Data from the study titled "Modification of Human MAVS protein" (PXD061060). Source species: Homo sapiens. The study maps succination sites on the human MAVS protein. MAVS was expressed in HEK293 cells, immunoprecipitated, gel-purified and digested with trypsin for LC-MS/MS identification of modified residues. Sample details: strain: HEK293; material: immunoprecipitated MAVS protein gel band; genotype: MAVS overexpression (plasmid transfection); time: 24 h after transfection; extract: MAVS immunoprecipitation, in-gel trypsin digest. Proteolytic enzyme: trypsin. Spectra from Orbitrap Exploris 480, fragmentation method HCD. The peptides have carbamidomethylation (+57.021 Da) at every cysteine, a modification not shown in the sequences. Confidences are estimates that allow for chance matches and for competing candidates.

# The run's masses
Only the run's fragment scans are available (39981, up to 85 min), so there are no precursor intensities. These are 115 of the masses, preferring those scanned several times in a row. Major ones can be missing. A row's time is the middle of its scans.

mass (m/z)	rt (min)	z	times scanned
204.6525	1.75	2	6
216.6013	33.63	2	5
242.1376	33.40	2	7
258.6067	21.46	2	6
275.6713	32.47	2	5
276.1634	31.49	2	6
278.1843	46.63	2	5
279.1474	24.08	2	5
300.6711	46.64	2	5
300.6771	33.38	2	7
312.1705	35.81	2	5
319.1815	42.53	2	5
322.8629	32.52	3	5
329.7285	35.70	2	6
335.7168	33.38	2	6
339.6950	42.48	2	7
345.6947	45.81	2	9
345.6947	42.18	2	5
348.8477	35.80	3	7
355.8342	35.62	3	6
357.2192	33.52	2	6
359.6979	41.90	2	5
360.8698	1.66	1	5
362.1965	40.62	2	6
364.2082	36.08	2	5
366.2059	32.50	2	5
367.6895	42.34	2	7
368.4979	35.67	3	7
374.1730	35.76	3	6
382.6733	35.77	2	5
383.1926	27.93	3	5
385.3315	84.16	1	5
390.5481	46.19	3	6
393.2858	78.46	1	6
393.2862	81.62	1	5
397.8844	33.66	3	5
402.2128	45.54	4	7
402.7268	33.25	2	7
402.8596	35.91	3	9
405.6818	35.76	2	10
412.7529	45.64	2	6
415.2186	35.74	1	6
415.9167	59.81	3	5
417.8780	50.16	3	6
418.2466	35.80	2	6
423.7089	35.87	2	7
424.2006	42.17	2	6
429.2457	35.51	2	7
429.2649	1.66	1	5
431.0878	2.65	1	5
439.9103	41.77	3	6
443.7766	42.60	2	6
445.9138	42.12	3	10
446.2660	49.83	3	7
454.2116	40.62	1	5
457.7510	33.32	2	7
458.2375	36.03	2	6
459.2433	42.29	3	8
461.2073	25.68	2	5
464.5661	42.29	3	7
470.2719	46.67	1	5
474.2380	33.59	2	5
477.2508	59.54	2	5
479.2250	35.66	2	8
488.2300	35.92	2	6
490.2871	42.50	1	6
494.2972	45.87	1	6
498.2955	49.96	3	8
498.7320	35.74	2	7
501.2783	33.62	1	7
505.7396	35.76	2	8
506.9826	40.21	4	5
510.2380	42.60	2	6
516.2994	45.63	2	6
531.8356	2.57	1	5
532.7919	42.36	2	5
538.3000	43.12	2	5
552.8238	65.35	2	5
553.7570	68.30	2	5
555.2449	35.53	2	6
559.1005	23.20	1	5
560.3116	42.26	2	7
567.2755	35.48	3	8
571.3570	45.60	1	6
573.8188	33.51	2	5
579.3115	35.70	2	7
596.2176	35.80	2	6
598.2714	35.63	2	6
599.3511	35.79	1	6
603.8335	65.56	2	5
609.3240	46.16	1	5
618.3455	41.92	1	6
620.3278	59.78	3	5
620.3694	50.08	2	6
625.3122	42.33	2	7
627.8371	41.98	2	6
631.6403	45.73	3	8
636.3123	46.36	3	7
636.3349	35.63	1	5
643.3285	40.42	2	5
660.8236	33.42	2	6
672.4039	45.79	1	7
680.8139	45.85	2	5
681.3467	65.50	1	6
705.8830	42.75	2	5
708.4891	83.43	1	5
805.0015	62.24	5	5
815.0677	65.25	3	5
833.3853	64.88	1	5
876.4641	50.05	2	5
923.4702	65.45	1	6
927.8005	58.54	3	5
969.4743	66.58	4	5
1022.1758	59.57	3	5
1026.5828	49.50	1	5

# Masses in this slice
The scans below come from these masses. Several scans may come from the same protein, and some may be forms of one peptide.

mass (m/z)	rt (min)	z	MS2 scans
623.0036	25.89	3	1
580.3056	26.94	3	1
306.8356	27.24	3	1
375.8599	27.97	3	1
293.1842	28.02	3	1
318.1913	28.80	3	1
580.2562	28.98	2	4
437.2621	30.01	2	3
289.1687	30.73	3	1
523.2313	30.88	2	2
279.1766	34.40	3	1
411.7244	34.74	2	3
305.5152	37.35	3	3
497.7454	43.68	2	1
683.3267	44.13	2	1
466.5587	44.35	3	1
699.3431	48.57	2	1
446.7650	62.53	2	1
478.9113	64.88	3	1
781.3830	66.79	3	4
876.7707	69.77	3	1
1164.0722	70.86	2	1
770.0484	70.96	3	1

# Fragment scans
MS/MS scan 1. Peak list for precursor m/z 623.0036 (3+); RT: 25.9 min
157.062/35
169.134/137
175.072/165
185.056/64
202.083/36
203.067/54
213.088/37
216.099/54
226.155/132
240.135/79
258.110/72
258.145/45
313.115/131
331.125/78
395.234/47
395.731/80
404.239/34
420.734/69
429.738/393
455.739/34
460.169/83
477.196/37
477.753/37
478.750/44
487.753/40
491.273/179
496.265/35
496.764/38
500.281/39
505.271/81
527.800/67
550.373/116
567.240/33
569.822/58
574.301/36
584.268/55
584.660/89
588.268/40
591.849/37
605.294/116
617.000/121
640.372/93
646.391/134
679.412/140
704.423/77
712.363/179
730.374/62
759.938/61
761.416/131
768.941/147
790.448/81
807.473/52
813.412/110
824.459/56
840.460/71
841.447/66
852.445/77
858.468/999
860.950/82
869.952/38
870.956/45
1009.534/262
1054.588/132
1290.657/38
Candidates:
#1 DSQEKPKPVPDKENKK (prob. 0.99)
Marked peaks: 175.07: a2, 185.06: b2-H2O, 203.07: b2, 213.09: PD internal, 216.10: SQ internal, 226.16: KP internal, 240.14: EK-H2O internal, 258.11: QE internal, 258.15: EK internal, 313.12: b3-H2O, 331.13: b3, 420.73: y7-H2O++, 429.74: y7++, 455.74: b8++, 460.17: b4, 496.27: b9-H2O++, 496.76: b9-H2O++ isotope, 500.28: y4-H2O, 505.27: b9++, 527.80: y9++, 584.27: PDKEN internal, 584.66: y15+++, 588.27: b5, 591.85: y10++, 617.00: precursor-H2O+++, 640.37: y11++, 646.39: y5, 704.42: y12++, 712.36: PDKENK internal, 759.94: y13-H2O++, 761.42: y6, 768.94: y13++, 813.41: b7, 824.46: y14-NH3++, 840.46: y7-H2O, 841.45: y7-NH3, 858.47: y7, 860.95: b15++, 1009.53: b9, 1054.59: y9

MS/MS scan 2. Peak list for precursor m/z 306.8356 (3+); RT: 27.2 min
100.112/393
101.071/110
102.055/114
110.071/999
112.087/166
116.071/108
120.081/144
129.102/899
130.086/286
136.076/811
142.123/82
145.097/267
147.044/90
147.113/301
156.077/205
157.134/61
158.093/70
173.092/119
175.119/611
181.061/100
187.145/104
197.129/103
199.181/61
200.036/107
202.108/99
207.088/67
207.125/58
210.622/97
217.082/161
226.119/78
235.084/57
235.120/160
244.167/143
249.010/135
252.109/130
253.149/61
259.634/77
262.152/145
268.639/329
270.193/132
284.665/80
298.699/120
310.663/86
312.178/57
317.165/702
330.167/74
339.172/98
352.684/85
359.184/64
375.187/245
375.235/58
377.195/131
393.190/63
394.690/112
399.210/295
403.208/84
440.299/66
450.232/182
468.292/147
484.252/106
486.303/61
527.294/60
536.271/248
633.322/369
Candidates:
#1 LTAPHSHR (prob. 0.99)
Marked peaks: 110.07: imm H, 112.09: imm R-NH3, 158.09: y1-NH3, 175.12: y1, 187.15: a2, 197.13: b2-H2O, 259.63: y4-H2O++, 268.64: y4++, 312.18: y2, 317.17: y5++, 352.68: y6++, 393.19: APHS internal, 394.69: y7-NH3++, 399.21: y3, 403.21: y7++, 536.27: y4, 633.32: y5

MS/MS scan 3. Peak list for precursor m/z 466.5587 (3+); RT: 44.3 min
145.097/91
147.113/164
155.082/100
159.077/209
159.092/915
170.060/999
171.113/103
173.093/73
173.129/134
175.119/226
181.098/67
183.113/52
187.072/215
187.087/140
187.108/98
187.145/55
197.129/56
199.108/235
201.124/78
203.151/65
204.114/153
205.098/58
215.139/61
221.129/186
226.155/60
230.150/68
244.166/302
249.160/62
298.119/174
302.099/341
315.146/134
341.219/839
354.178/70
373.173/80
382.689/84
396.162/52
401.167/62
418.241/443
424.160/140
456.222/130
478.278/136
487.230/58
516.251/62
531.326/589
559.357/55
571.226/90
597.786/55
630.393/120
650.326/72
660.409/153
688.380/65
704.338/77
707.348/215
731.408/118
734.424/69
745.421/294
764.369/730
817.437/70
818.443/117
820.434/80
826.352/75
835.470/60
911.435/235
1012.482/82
Candidates:
#1 WQATFGGGDHPPK (prob. 0.99)
Marked peaks: 147.11: y1, 159.09: imm W, 171.11: y3++, 226.16: y2-H2O, 244.17: y2, 298.12: b2-NH3, 315.15: b2, 341.22: y3, 354.18: y7++, 382.69: y8++, 456.22: y9++, 478.28: y4, 487.23: b4, 597.79: y12-NH3++, 650.33: y6, 707.35: y7, 764.37: y8, 911.44: y9, 1012.48: y10

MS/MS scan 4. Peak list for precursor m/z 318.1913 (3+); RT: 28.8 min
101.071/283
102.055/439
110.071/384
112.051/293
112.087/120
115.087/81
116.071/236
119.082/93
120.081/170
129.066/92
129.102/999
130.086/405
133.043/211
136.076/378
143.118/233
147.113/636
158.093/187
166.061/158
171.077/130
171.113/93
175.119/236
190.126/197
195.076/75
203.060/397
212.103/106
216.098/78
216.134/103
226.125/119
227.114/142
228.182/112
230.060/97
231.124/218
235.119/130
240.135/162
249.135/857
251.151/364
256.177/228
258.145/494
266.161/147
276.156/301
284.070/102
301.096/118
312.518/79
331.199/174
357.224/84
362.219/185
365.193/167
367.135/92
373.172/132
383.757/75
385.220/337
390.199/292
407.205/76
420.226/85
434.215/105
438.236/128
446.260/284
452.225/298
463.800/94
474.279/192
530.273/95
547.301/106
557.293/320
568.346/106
Candidates:
#1 KHIQGLEK (prob. 0.98)
Marked peaks: 101.07: imm Q, 102.06: imm E, 110.07: imm H, 129.10: y1-H2O, 130.09: y1-NH3, 147.11: y1, 190.13: b3++, 249.14: b2-NH3, 258.15: y2-H2O, 266.16: b2, 276.16: y2, 312.52: precursor-NH3+++, 362.22: b3-NH3, 446.26: y4, 547.30: b5-NH3, 557.29: y5-NH3

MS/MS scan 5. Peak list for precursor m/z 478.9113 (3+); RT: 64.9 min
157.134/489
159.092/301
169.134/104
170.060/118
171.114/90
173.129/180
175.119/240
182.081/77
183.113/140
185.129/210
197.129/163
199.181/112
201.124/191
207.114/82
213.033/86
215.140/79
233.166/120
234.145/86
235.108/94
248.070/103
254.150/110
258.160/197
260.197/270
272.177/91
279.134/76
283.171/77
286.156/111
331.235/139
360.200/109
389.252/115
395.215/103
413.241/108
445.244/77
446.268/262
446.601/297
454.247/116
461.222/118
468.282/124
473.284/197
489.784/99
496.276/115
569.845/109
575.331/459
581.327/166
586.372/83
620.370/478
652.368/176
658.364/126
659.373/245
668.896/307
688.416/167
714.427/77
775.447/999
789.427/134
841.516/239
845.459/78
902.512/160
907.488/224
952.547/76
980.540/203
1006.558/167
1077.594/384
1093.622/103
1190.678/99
Candidates:
#1 SCWVLHAFSSLK (prob. 0.90)
Marked peaks: 159.09: imm W, 248.07: b2, 260.20: y2, 395.22: y7++, 581.33: y5, 652.37: y6, 789.43: y7, 902.51: y8

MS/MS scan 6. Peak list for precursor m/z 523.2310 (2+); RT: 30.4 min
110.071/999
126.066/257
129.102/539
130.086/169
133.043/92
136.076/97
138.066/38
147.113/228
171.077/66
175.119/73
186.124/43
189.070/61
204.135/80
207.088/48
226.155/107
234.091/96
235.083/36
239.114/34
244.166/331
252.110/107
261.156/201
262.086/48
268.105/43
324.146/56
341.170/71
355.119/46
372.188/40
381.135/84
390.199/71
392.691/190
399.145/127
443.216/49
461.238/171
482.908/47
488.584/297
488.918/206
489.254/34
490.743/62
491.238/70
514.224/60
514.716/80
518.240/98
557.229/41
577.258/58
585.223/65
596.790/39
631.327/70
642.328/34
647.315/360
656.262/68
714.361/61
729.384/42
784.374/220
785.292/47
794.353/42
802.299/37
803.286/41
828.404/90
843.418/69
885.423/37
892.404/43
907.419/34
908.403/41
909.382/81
Candidates:
#1 CTHWAEGGK (prob. 0.99)
Marked peaks: 110.07: imm H, 129.10: y1-H2O, 130.09: y1-NH3, 133.04: a1, 147.11: y1, 186.12: y2-H2O, 204.14: y2, 234.09: a2, 239.11: TH internal, 261.16: y3, 262.09: b2, 324.15: HW internal, 372.19: y4-H2O, 381.14: b3-H2O, 390.20: y4, 392.69: y7++, 399.15: b3, 443.22: y8++, 461.24: y5, 514.22: precursor-H2O++, 514.72: precursor-NH3++, 557.23: a4, 585.22: b4, 647.32: y6, 656.26: b5, 784.37: y7, 885.42: y8

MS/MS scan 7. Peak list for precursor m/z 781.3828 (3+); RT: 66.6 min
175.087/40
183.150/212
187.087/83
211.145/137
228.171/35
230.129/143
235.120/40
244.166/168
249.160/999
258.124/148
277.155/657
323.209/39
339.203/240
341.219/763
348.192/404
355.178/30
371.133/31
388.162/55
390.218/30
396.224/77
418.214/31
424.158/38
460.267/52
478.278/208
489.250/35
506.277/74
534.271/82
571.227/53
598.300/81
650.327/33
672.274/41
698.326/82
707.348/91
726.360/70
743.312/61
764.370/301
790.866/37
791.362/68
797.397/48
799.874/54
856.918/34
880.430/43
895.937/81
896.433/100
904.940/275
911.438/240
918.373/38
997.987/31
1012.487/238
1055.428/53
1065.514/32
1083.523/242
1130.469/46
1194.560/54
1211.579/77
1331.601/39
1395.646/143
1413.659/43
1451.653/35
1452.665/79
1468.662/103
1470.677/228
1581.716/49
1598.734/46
Compared with scan 3, the neutral mass is about 944.47 Da heavier. Shared peaks include that scan's y2, y3, y4, y6, y7, y8, y9 and y10.
Candidates:
#1 YIAWPLQGW(+15.99)QATFGGGDHPPK (prob. 0.90)
Marked peaks: 183.15: PL-CO internal, 211.15: PL internal, 230.13: AW-CO internal, 235.12: HP internal, 244.17: y2, 249.16: a2, 258.12: AW internal, 277.16: b2, 323.21: y3-H2O, 339.20: PLQ internal, 341.22: y3, 348.19: b3, 355.18: AWP internal, 388.16: QGW(+15.99) internal, 396.22: PLQG internal, 460.27: y4-H2O, 478.28: y4, 506.28: a4, 534.27: b4, 598.30: PLQGW(+15.99) internal, 650.33: y6, 698.33: y13-H2O++, 707.35: y7, 726.36: PLQGW(+15.99)Q internal, 764.37: y8, 790.87: y15-H2O++, 791.36: y15-NH3++, 799.87: y15++, 895.94: y17-H2O++, 896.43: y17-NH3++, 904.94: y17++, 911.44: y9, 997.99: y18++, 1012.49: y10, 1065.51: y11-H2O, 1083.52: y11, 1194.56: y12-NH3, 1211.58: y12, 1395.65: y13-H2O, 1413.66: y13, 1452.67: y14-H2O, 1470.68: y14, 1581.72: y15-NH3, 1598.73: y15

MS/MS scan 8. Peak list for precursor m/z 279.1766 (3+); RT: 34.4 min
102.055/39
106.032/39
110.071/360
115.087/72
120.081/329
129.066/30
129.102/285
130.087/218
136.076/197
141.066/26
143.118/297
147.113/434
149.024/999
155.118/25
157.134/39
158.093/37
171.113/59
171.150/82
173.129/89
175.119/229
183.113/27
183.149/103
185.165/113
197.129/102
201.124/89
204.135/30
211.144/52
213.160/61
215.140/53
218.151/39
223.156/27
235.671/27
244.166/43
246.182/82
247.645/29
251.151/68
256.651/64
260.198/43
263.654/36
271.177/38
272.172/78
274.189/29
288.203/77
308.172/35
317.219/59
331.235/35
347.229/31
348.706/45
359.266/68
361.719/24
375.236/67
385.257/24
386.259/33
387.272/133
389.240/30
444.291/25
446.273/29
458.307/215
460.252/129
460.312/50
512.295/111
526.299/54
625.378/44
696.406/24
Candidates:
#1 IPLHTVR (prob. 0.95)
Marked peaks: 110.07: imm H, 158.09: y1-NH3, 175.12: y1, 183.15: a2, 211.14: b2, 247.65: y4-H2O++, 256.65: y4++, 274.19: y2, 361.72: y6++, 375.24: y3, 512.30: y4, 625.38: y5

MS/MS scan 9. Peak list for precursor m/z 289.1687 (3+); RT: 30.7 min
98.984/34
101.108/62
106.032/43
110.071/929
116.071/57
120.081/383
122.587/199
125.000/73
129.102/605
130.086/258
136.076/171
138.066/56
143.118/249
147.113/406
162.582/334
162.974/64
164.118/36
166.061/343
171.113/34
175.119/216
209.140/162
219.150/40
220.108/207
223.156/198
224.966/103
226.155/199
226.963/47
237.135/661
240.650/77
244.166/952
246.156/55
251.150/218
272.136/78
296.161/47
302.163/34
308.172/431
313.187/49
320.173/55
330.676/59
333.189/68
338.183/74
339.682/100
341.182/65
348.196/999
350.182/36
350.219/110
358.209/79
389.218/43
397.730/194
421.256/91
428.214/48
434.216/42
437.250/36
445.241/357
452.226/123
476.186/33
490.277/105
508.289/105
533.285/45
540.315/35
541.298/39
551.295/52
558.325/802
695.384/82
Candidates:
#1 AVHISNPK (prob. 0.99)
Marked peaks: 101.11: imm K, 110.07: imm H, 122.59: y2++, 129.10: y1-H2O, 130.09: y1-NH3, 143.12: a2, 147.11: y1, 171.11: b2, 209.14: VH-CO internal, 223.16: HI-CO internal, 226.16: y2-H2O, 237.14: VH internal, 244.17: y2, 251.15: HI internal, 308.17: b3, 320.17: HIS-H2O internal, 338.18: HIS internal, 339.68: y6-NH3++, 341.18: y3-NH3, 348.20: y6++, 350.22: VHI internal, 358.21: y3, 389.22: y7-NH3++, 397.73: y7++, 421.26: b4, 428.21: y4-NH3, 437.25: VHIS internal, 445.24: y4, 452.23: HISN internal, 490.28: b5-H2O, 508.29: b5, 540.32: y5-H2O, 541.30: y5-NH3, 558.33: y5, 695.38: y6

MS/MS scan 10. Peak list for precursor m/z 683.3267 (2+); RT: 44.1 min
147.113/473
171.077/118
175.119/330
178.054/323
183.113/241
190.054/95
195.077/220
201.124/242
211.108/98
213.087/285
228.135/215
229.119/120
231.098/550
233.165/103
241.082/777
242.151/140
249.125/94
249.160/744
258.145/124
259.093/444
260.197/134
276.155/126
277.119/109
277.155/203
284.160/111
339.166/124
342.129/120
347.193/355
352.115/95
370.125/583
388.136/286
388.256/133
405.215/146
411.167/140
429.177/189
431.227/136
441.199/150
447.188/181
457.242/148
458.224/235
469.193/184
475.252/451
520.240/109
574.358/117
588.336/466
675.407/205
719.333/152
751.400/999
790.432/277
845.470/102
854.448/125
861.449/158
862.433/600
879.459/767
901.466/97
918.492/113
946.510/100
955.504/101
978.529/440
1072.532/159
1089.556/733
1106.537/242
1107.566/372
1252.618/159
Candidates:
#1 EEEVQYIQAEK (prob. 0.90)
Marked peaks: 147.11: y1, 201.12: EV-CO internal, 211.11: EV-H2O internal, 228.14: VQ internal, 229.12: EV internal, 231.10: a2, 241.08: b2-H2O, 242.15: IQ internal, 249.16: YI-CO internal, 258.15: y2-H2O, 259.09: b2, 276.16: y2, 277.16: YI internal, 347.19: y3, 370.13: b3-H2O, 388.14: b3, 405.22: QYI internal, 431.23: y7-H2O++, 457.24: y4-H2O, 458.22: y4-NH3, 469.19: b4-H2O, 475.25: y4, 520.24: EVQY internal, 588.34: y5, 751.40: y6, 861.45: y7-H2O, 862.43: y7-NH3, 879.46: y7, 978.53: y8, 1089.56: y9-H2O, 1107.57: y9

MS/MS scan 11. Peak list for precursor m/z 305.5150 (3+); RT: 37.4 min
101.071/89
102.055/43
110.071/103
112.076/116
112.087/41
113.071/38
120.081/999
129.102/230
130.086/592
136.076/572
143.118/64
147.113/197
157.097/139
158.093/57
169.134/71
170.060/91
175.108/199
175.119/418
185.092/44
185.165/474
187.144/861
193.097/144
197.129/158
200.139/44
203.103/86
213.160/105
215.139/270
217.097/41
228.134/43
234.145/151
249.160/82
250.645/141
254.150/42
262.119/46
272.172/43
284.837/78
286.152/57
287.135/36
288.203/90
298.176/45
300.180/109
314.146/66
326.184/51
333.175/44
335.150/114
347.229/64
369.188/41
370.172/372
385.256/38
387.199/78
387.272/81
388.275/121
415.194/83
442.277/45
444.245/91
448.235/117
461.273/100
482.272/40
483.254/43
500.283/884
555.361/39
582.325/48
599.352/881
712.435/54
Candidates:
#1 KVWDLPR isolated at M+1 (prob. 0.25)
Marked peaks: 112.09: imm R-NH3, 158.09: y1-NH3, 175.12: y1, 250.65: y4++, 272.17: y2, 385.26: y3, 482.27: y4-H2O, 483.25: y4-NH3, 500.28: y4

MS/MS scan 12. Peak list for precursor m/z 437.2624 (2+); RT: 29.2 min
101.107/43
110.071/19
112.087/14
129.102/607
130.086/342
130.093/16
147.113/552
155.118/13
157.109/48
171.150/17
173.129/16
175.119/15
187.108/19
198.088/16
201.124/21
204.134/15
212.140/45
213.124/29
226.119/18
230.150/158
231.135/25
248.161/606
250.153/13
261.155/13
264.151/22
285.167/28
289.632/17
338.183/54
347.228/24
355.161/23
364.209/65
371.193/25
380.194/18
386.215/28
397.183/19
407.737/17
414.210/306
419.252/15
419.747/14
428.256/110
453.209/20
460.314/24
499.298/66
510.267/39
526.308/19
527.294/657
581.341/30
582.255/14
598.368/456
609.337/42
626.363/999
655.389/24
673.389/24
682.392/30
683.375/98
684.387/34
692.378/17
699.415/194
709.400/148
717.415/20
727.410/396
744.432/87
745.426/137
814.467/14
Candidates:
#1 RQELVTK (prob. 0.99)
Marked peaks: 101.11: imm K, 112.09: imm R-NH3, 129.10: y1-H2O, 130.09: y1-NH3, 147.11: y1, 173.13: VT-CO internal, 201.12: VT internal, 230.15: y2-H2O, 231.14: y2-NH3, 248.16: y2, 264.15: b4++, 285.17: b2, 347.23: y3, 364.21: b6++, 371.19: QEL internal, 386.22: a3, 397.18: b3-NH3, 414.21: b3, 428.26: precursor-H2O++, 460.31: y4, 499.30: a4, 510.27: b4-NH3, 527.29: b4, 598.37: a5, 609.34: b5-NH3, 626.36: b5, 699.42: a6, 709.40: b6-H2O, 717.42: y6, 727.41: b6

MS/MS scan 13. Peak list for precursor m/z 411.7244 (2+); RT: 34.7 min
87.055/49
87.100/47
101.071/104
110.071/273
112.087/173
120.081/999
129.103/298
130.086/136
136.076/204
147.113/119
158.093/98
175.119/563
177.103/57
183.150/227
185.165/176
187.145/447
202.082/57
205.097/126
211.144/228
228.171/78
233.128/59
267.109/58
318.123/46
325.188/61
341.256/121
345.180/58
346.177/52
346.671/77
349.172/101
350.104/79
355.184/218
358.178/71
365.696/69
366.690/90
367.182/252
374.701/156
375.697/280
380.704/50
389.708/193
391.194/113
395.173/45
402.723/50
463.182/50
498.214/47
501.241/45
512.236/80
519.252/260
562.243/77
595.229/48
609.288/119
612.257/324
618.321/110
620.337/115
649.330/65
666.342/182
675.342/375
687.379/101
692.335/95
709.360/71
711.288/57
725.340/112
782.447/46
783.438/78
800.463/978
Candidates: none found

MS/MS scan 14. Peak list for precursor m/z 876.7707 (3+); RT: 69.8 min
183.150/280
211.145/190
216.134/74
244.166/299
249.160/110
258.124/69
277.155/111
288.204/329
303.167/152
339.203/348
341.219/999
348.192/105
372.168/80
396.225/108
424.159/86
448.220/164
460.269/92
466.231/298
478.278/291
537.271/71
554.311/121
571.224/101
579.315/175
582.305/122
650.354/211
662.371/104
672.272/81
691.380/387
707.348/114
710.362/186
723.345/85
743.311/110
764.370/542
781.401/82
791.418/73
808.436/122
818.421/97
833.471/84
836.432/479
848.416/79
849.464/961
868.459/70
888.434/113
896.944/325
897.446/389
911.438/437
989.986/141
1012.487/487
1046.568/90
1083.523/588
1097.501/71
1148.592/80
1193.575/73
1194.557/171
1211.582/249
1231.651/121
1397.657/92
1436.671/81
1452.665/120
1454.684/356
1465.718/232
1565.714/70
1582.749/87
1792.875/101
Compared with scan 3, this peptide measures about 1230.64 Da heavier. Shared peaks include scan 3's y2, y3, y4, y7, y8, y9 and y10.
Candidates:
#1 SSKYIAWPLQGWQATFGGGDHPPK (prob. 0.99)
Marked peaks: 183.15: PL-CO internal, 211.15: PL internal, 216.13: SK internal, 244.17: y2, 249.16: YI-CO internal, 258.12: AW internal, 277.16: YI internal, 303.17: b3, 339.20: PLQ internal, 341.22: y3, 348.19: YIA internal, 372.17: QGW internal, 396.23: PLQG internal, 448.22: b4-H2O, 460.27: y4-H2O, 466.23: b4, 478.28: y4, 579.32: b5, 582.31: PLQGW internal, 650.35: b6, 707.35: y7, 710.36: PLQGWQ internal, 764.37: y8, 808.44: a7, 818.42: b7-H2O, 836.43: b7, 848.42: y16++, 888.43: y17-NH3++, 896.94: y17++, 897.45: y17++ isotope, 911.44: y9, 1012.49: y10, 1046.57: b9, 1083.52: y11, 1193.58: y12-H2O, 1194.56: y12-NH3, 1211.58: y12, 1231.65: b11, 1397.66: y13, 1436.67: y14-H2O, 1454.68: y14, 1565.71: y15-NH3, 1582.75: y15, 1792.88: y17

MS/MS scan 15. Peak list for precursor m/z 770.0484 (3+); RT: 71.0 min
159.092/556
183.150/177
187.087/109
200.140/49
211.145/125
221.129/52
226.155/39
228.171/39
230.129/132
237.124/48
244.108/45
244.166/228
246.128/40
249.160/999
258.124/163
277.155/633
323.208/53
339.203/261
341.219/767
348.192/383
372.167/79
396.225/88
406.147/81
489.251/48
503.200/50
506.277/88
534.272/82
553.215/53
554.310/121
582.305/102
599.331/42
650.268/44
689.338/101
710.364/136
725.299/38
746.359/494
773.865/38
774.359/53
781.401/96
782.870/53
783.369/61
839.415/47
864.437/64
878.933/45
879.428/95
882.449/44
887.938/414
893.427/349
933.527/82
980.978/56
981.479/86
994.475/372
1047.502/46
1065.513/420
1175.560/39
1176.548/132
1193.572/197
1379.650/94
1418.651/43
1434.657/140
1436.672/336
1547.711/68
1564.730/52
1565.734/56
Against scan 7, the neutral mass is about 34.00 Da lighter. Recurring here: that scan's b2, b3, b4, y2 and y3. Shifted by that mass, divided by the ion's charge: that scan's y13 to 1379.65, y14 to 1436.67, y15 to 1564.73, y15++ to 782.87, y17++ to 887.94.
Candidates:
#1 YIAWPLQGWQATFGGGD(-18.01)HPPK (prob. 0.85)
Marked peaks: 159.09: imm W, 183.15: PL-CO internal, 211.15: PL internal, 226.16: y2-H2O, 230.13: AW-CO internal, 244.11: GW internal, 244.17: y2, 249.16: a2, 258.12: AW internal, 277.16: b2, 323.21: y3-H2O, 339.20: PLQ internal, 341.22: y3, 348.19: b3, 372.17: QGW internal, 396.23: PLQG internal, 506.28: a4, 534.27: b4, 582.31: PLQGW internal, 689.34: y7, 710.36: PLQGWQ internal, 746.36: y8, 773.87: y15-H2O++, 774.36: y15-NH3++, 782.87: y15++, 783.37: y15++ isotope, 839.42: y16++, 878.93: y17-H2O++, 879.43: y17-NH3++, 887.94: y17++, 893.43: y9, 980.98: y18++, 981.48: y18++ isotope, 994.48: y10, 1047.50: y11-H2O, 1065.51: y11, 1175.56: y12-H2O, 1176.55: y12-NH3, 1193.57: y12, 1379.65: y13, 1418.65: y14-H2O, 1436.67: y14, 1547.71: y15-NH3, 1564.73: y15, 1565.73: y15 isotope

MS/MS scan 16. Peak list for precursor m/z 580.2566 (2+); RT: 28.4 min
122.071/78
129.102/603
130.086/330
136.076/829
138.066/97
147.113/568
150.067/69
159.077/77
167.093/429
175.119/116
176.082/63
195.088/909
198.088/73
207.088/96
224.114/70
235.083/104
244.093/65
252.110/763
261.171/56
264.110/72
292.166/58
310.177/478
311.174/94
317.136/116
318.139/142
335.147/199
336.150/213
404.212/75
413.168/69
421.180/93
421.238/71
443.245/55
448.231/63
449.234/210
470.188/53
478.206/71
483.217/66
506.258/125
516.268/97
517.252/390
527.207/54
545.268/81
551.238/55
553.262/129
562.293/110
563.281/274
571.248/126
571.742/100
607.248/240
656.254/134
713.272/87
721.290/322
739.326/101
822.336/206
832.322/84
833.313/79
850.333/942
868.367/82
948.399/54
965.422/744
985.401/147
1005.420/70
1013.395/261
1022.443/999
Candidates: not identified

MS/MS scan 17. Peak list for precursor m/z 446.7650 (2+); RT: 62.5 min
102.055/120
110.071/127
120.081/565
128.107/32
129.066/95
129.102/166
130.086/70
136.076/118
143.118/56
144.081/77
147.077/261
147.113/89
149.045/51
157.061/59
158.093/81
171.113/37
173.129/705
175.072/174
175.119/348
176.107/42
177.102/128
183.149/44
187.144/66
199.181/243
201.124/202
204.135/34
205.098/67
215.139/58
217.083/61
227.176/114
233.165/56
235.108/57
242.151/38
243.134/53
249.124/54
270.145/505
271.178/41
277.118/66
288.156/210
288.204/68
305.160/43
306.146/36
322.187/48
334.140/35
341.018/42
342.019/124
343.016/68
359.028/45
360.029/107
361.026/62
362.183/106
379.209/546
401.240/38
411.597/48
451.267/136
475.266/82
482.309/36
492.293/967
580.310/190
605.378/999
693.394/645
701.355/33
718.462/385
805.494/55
Candidates:
#1 SSLLLGFR (prob. 0.99)
Marked peaks: 120.08: imm F, 143.12: LG-CO internal, 147.08: a2, 157.06: b2-H2O, 158.09: y1-NH3, 171.11: LG internal, 173.13: SL-CO internal, 175.07: b2, 175.12: y1, 177.10: GF-CO internal, 199.18: LL-CO internal, 201.12: SL internal, 205.10: GF internal, 227.18: LL internal, 270.15: b3-H2O, 288.16: b3, 305.16: y2-NH3, 322.19: y2, 362.18: y3-NH3, 379.21: y3, 401.24: b4, 475.27: y4-NH3, 492.29: y4, 605.38: y5, 718.46: y6, 805.49: y7

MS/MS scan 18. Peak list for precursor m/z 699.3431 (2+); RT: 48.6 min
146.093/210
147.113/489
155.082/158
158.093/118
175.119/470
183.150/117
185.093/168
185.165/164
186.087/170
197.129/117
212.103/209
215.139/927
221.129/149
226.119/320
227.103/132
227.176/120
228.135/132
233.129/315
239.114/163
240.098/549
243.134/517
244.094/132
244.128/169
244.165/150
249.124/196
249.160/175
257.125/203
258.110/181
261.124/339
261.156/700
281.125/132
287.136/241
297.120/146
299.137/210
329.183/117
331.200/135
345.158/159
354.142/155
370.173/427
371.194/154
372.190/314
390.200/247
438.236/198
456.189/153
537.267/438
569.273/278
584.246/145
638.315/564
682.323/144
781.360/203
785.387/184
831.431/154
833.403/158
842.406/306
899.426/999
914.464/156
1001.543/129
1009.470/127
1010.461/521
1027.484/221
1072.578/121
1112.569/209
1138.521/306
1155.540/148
Candidates:
#1 IEQQGGFTFENK (prob. 0.90)
Marked peaks: 147.11: y1, 158.09: QG-CO internal, 186.09: QG internal, 215.14: a2, 221.13: FT-CO internal, 240.10: EQ-H2O internal, 243.13: b2, 244.09: EN internal, 244.13: y2-NH3, 249.12: FT internal, 257.13: QQ internal, 258.11: EQ internal, 261.16: y2, 371.19: b3, 372.19: y3-H2O, 390.20: y3, 537.27: y4, 569.27: y10-H2O++, 638.32: y5, 785.39: y6, 842.41: y7, 899.43: y8, 1009.47: y9-H2O, 1010.46: y9-NH3, 1027.48: y9, 1138.52: y10-NH3, 1155.54: y10

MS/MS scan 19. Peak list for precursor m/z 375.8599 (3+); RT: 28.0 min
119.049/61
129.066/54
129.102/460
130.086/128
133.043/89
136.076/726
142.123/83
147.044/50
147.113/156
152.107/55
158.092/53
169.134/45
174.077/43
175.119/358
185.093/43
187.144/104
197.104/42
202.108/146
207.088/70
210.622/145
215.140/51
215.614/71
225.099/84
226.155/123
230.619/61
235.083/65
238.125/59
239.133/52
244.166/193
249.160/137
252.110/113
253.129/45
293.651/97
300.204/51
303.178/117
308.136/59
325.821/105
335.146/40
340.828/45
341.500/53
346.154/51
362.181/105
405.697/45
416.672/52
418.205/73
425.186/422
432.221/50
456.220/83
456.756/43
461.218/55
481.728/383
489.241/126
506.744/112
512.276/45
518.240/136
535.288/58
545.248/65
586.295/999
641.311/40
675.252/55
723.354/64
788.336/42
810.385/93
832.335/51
Candidates:
#1 LTTSHPGEQR (prob. 0.99)
Marked peaks: 158.09: y1-NH3, 175.12: y1, 187.14: a2, 215.14: b2, 293.65: y5++, 303.18: y2, 362.18: y6++, 405.70: y7++, 432.22: y3, 456.22: y8++, 489.24: y4, 506.74: y9++, 586.30: y5, 723.35: y6, 810.39: y7

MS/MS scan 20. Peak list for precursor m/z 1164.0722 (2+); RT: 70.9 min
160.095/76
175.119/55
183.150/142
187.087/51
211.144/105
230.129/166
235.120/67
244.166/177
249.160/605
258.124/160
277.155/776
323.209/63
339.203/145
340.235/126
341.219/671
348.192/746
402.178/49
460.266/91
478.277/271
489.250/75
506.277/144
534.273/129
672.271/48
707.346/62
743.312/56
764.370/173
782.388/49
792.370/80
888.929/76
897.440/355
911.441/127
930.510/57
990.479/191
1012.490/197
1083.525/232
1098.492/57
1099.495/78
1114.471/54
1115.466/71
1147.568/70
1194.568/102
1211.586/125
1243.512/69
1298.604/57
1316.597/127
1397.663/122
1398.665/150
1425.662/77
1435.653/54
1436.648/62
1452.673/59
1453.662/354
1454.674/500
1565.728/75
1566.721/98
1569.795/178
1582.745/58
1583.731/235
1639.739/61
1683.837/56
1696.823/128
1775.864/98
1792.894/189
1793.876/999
Against scan 7, this peptide measures about 15.00 Da lighter. Recurring here: that scan's y3, y4, y7, y8, y9, y10, y11 and y12. Moved by the same mass, divided by the ion's charge: that scan's y15 to 1583.73, y15++ to 792.37, y17++ to 897.44, y18++ to 990.48.
Candidates:
#1 YIAWPLQ(+0.98)GWQATFGGGDHPPK (prob. 0.99)
Marked peaks: 183.15: PL-CO internal, 211.14: PL internal, 230.13: AW-CO internal, 235.12: HP internal, 244.17: y2, 249.16: a2, 258.12: AW internal, 277.16: b2, 323.21: y3-H2O, 341.22: y3, 348.19: b3, 460.27: y4-H2O, 478.28: y4, 506.28: a4, 534.27: b4, 707.35: y7, 764.37: y8, 792.37: y15++, 888.93: y17-NH3++, 897.44: y17++, 911.44: y9, 990.48: y18++, 1012.49: y10, 1083.53: y11, 1194.57: y12-NH3, 1211.59: y12, 1397.66: y13, 1398.67: y13 isotope, 1454.67: y14, 1565.73: y15-H2O, 1566.72: y15-NH3, 1583.73: y15, 1696.82: y16, 1775.86: y17-H2O, 1793.88: y17

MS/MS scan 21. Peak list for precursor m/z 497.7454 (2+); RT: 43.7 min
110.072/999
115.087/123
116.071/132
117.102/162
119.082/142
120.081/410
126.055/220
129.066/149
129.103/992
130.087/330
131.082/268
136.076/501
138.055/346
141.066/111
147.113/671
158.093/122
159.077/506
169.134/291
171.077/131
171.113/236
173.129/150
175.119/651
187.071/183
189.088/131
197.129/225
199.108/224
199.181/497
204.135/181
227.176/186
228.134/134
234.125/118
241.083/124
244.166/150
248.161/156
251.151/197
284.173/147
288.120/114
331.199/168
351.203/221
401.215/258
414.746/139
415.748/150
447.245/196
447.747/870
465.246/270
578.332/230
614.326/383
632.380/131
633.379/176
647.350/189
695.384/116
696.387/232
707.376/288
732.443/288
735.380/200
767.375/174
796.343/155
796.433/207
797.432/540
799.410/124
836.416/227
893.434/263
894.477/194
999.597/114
Candidates:
#1 TGEEINFGK (prob. 0.99)
Marked peaks: 120.08: imm F, 129.10: y1-H2O, 130.09: y1-NH3, 131.08: a2, 141.07: b2-H2O, 147.11: y1, 159.08: b2, 204.14: y2, 288.12: b3, 351.20: y3, 465.25: y4, 578.33: y5, 707.38: y6, 836.42: y7, 893.43: y8

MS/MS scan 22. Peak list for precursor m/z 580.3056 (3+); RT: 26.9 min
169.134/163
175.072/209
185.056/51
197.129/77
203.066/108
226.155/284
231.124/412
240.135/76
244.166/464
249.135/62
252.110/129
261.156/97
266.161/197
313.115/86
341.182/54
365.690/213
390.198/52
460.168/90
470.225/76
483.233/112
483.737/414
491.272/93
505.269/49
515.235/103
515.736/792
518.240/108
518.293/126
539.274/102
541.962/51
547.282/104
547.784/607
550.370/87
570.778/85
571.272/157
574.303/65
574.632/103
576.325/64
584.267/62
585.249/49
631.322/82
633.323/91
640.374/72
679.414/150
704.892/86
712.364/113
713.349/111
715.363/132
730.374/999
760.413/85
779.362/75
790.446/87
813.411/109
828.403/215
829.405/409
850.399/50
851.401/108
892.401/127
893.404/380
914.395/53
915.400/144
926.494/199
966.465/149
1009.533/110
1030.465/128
Compared with scan 1, the neutral mass is about 128.09 Da lighter. Shared peaks include that scan's b2, b4, b7, b9 and b9++. Shifted by that mass, divided by the ion's charge: scan 1's y5 to 518.29 (y4 here), y6 to 633.32 (y5 here), y7 to 730.37 (y6 here), y7++ to 365.69 (y6++ here), y9 to 926.49 (y8 here).
Candidates:
#1 DSQEKPKPVPDKENK (prob. 0.99)
Marked peaks: 175.07: a2, 185.06: b2-H2O, 203.07: b2, 261.16: y2, 313.12: b3-H2O, 341.18: PDK internal, 365.69: y6++, 390.20: y3, 460.17: b4, 470.23: PDKE internal, 505.27: b9++, 518.29: y4, 541.96: y14+++, 574.30: precursor-H2O+++, 574.63: precursor-NH3+++, 576.33: y10++, 584.27: PDKEN internal, 633.32: y5, 640.37: y11++, 704.89: y12++, 712.36: y6-H2O, 713.35: y6-NH3, 730.37: y6, 760.41: y13-NH3++, 813.41: b7, 926.49: y8, 1009.53: b9

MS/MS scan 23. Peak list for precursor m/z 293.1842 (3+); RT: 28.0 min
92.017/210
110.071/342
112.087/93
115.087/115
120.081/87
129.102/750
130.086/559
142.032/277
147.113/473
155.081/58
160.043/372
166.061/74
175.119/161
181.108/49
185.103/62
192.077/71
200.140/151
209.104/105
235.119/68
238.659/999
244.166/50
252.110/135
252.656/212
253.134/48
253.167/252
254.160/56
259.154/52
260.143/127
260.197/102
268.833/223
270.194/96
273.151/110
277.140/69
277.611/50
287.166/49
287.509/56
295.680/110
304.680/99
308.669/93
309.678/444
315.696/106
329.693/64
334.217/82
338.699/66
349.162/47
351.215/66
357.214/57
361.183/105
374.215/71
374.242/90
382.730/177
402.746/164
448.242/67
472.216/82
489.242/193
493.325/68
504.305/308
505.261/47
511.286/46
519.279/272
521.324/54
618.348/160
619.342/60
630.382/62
Candidates:
#1 IRPHNLK (prob. 0.99)
Marked peaks: 110.07: imm H, 112.09: imm R-NH3, 129.10: y1-H2O, 130.09: y1-NH3, 147.11: y1, 175.12: b3-H2O++, 252.66: b4++, 253.17: b2-NH3, 260.20: y2, 270.19: b2, 287.51: precursor-NH3+++, 304.68: y5++, 309.68: b5++, 349.16: PHN internal, 357.21: y3-NH3, 374.22: y6-NH3++, 374.24: y3, 382.73: y6++, 504.31: b4, 505.26: RPHN internal, 618.35: b5

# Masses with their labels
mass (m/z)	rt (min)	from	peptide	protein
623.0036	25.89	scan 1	DSQEKPKPVPDKENKK	RIGI
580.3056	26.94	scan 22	DSQEKPKPVPDKENK	RIGI
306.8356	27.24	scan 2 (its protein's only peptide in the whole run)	LTAPHSHR	LINS1 (rests on one peptide)
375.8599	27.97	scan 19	LTTSHPGEQR	ARMC9
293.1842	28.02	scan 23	IRPHNLK	GNL2
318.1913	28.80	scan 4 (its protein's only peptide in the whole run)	KHIQGLEK	EIF2D (rests on one peptide)
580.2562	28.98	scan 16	unknown	-
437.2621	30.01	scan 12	RQELVTK	RPN1
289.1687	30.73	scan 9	AVHISNPK	FARSB
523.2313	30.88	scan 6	CTHWAEGGK	MTHFD1
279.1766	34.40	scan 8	IPLHTVR	MRE11 (or a close relative)
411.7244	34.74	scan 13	unknown	-
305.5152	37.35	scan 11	KVWDLPR isolated at M+1 (only a guess)	-
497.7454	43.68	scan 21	TGEEINFGK	MRE11
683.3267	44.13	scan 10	EEEVQYIQAEK	RIGI
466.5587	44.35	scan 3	WQATFGGGDHPPK	Glutathione S-transferase class-mu 26 kDa isozyme (P08515)
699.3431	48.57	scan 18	IEQQGGFTFENK	IPO8
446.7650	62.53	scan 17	SSLLLGFR	LRPPRC
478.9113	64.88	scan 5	SCWVLHAFSSLK	IPO8
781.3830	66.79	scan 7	YIAWPLQGW(+15.99)QATFGGGDHPPK	Glutathione S-transferase class-mu 26 kDa isozyme (P08515)
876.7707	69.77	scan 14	SSKYIAWPLQGWQATFGGGDHPPK	Glutathione S-transferase class-mu 26 kDa isozyme (P08515)
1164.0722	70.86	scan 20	YIAWPLQ(+0.98)GWQATFGGGDHPPK	Glutathione S-transferase class-mu 26 kDa isozyme (P08515)
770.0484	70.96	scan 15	YIAWPLQGWQATFGGGD(-18.01)HPPK	Glutathione S-transferase class-mu 26 kDa isozyme (P08515)

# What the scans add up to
- Scans 1, 10 and 22: 3 peptides of Antiviral innate immune response receptor RIG-I (RIGI, O95786). These scans cover residues 35-45 and 792-807 of its 925 residues.
- Scans 3, 7, 14, 15 and 20: 3 peptides of Glutathione S-transferase class-mu 26 kDa isozyme (P08515, Schistosoma japonicum). These scans cover residues 195-218 of its 218 residues.
- Scans 5 and 18: 2 peptides of Importin-8 (IPO8, O15397). These scans cover residues 477-488 and 1011-1022 of its 1037 residues.
- Scans 8 and 21: 2 peptides of Double-strand break repair protein MRE11 (MRE11, P49959). These scans cover residues 299-305 and 408-416 of its 708 residues. 1 of the peptides could also come from a close relative.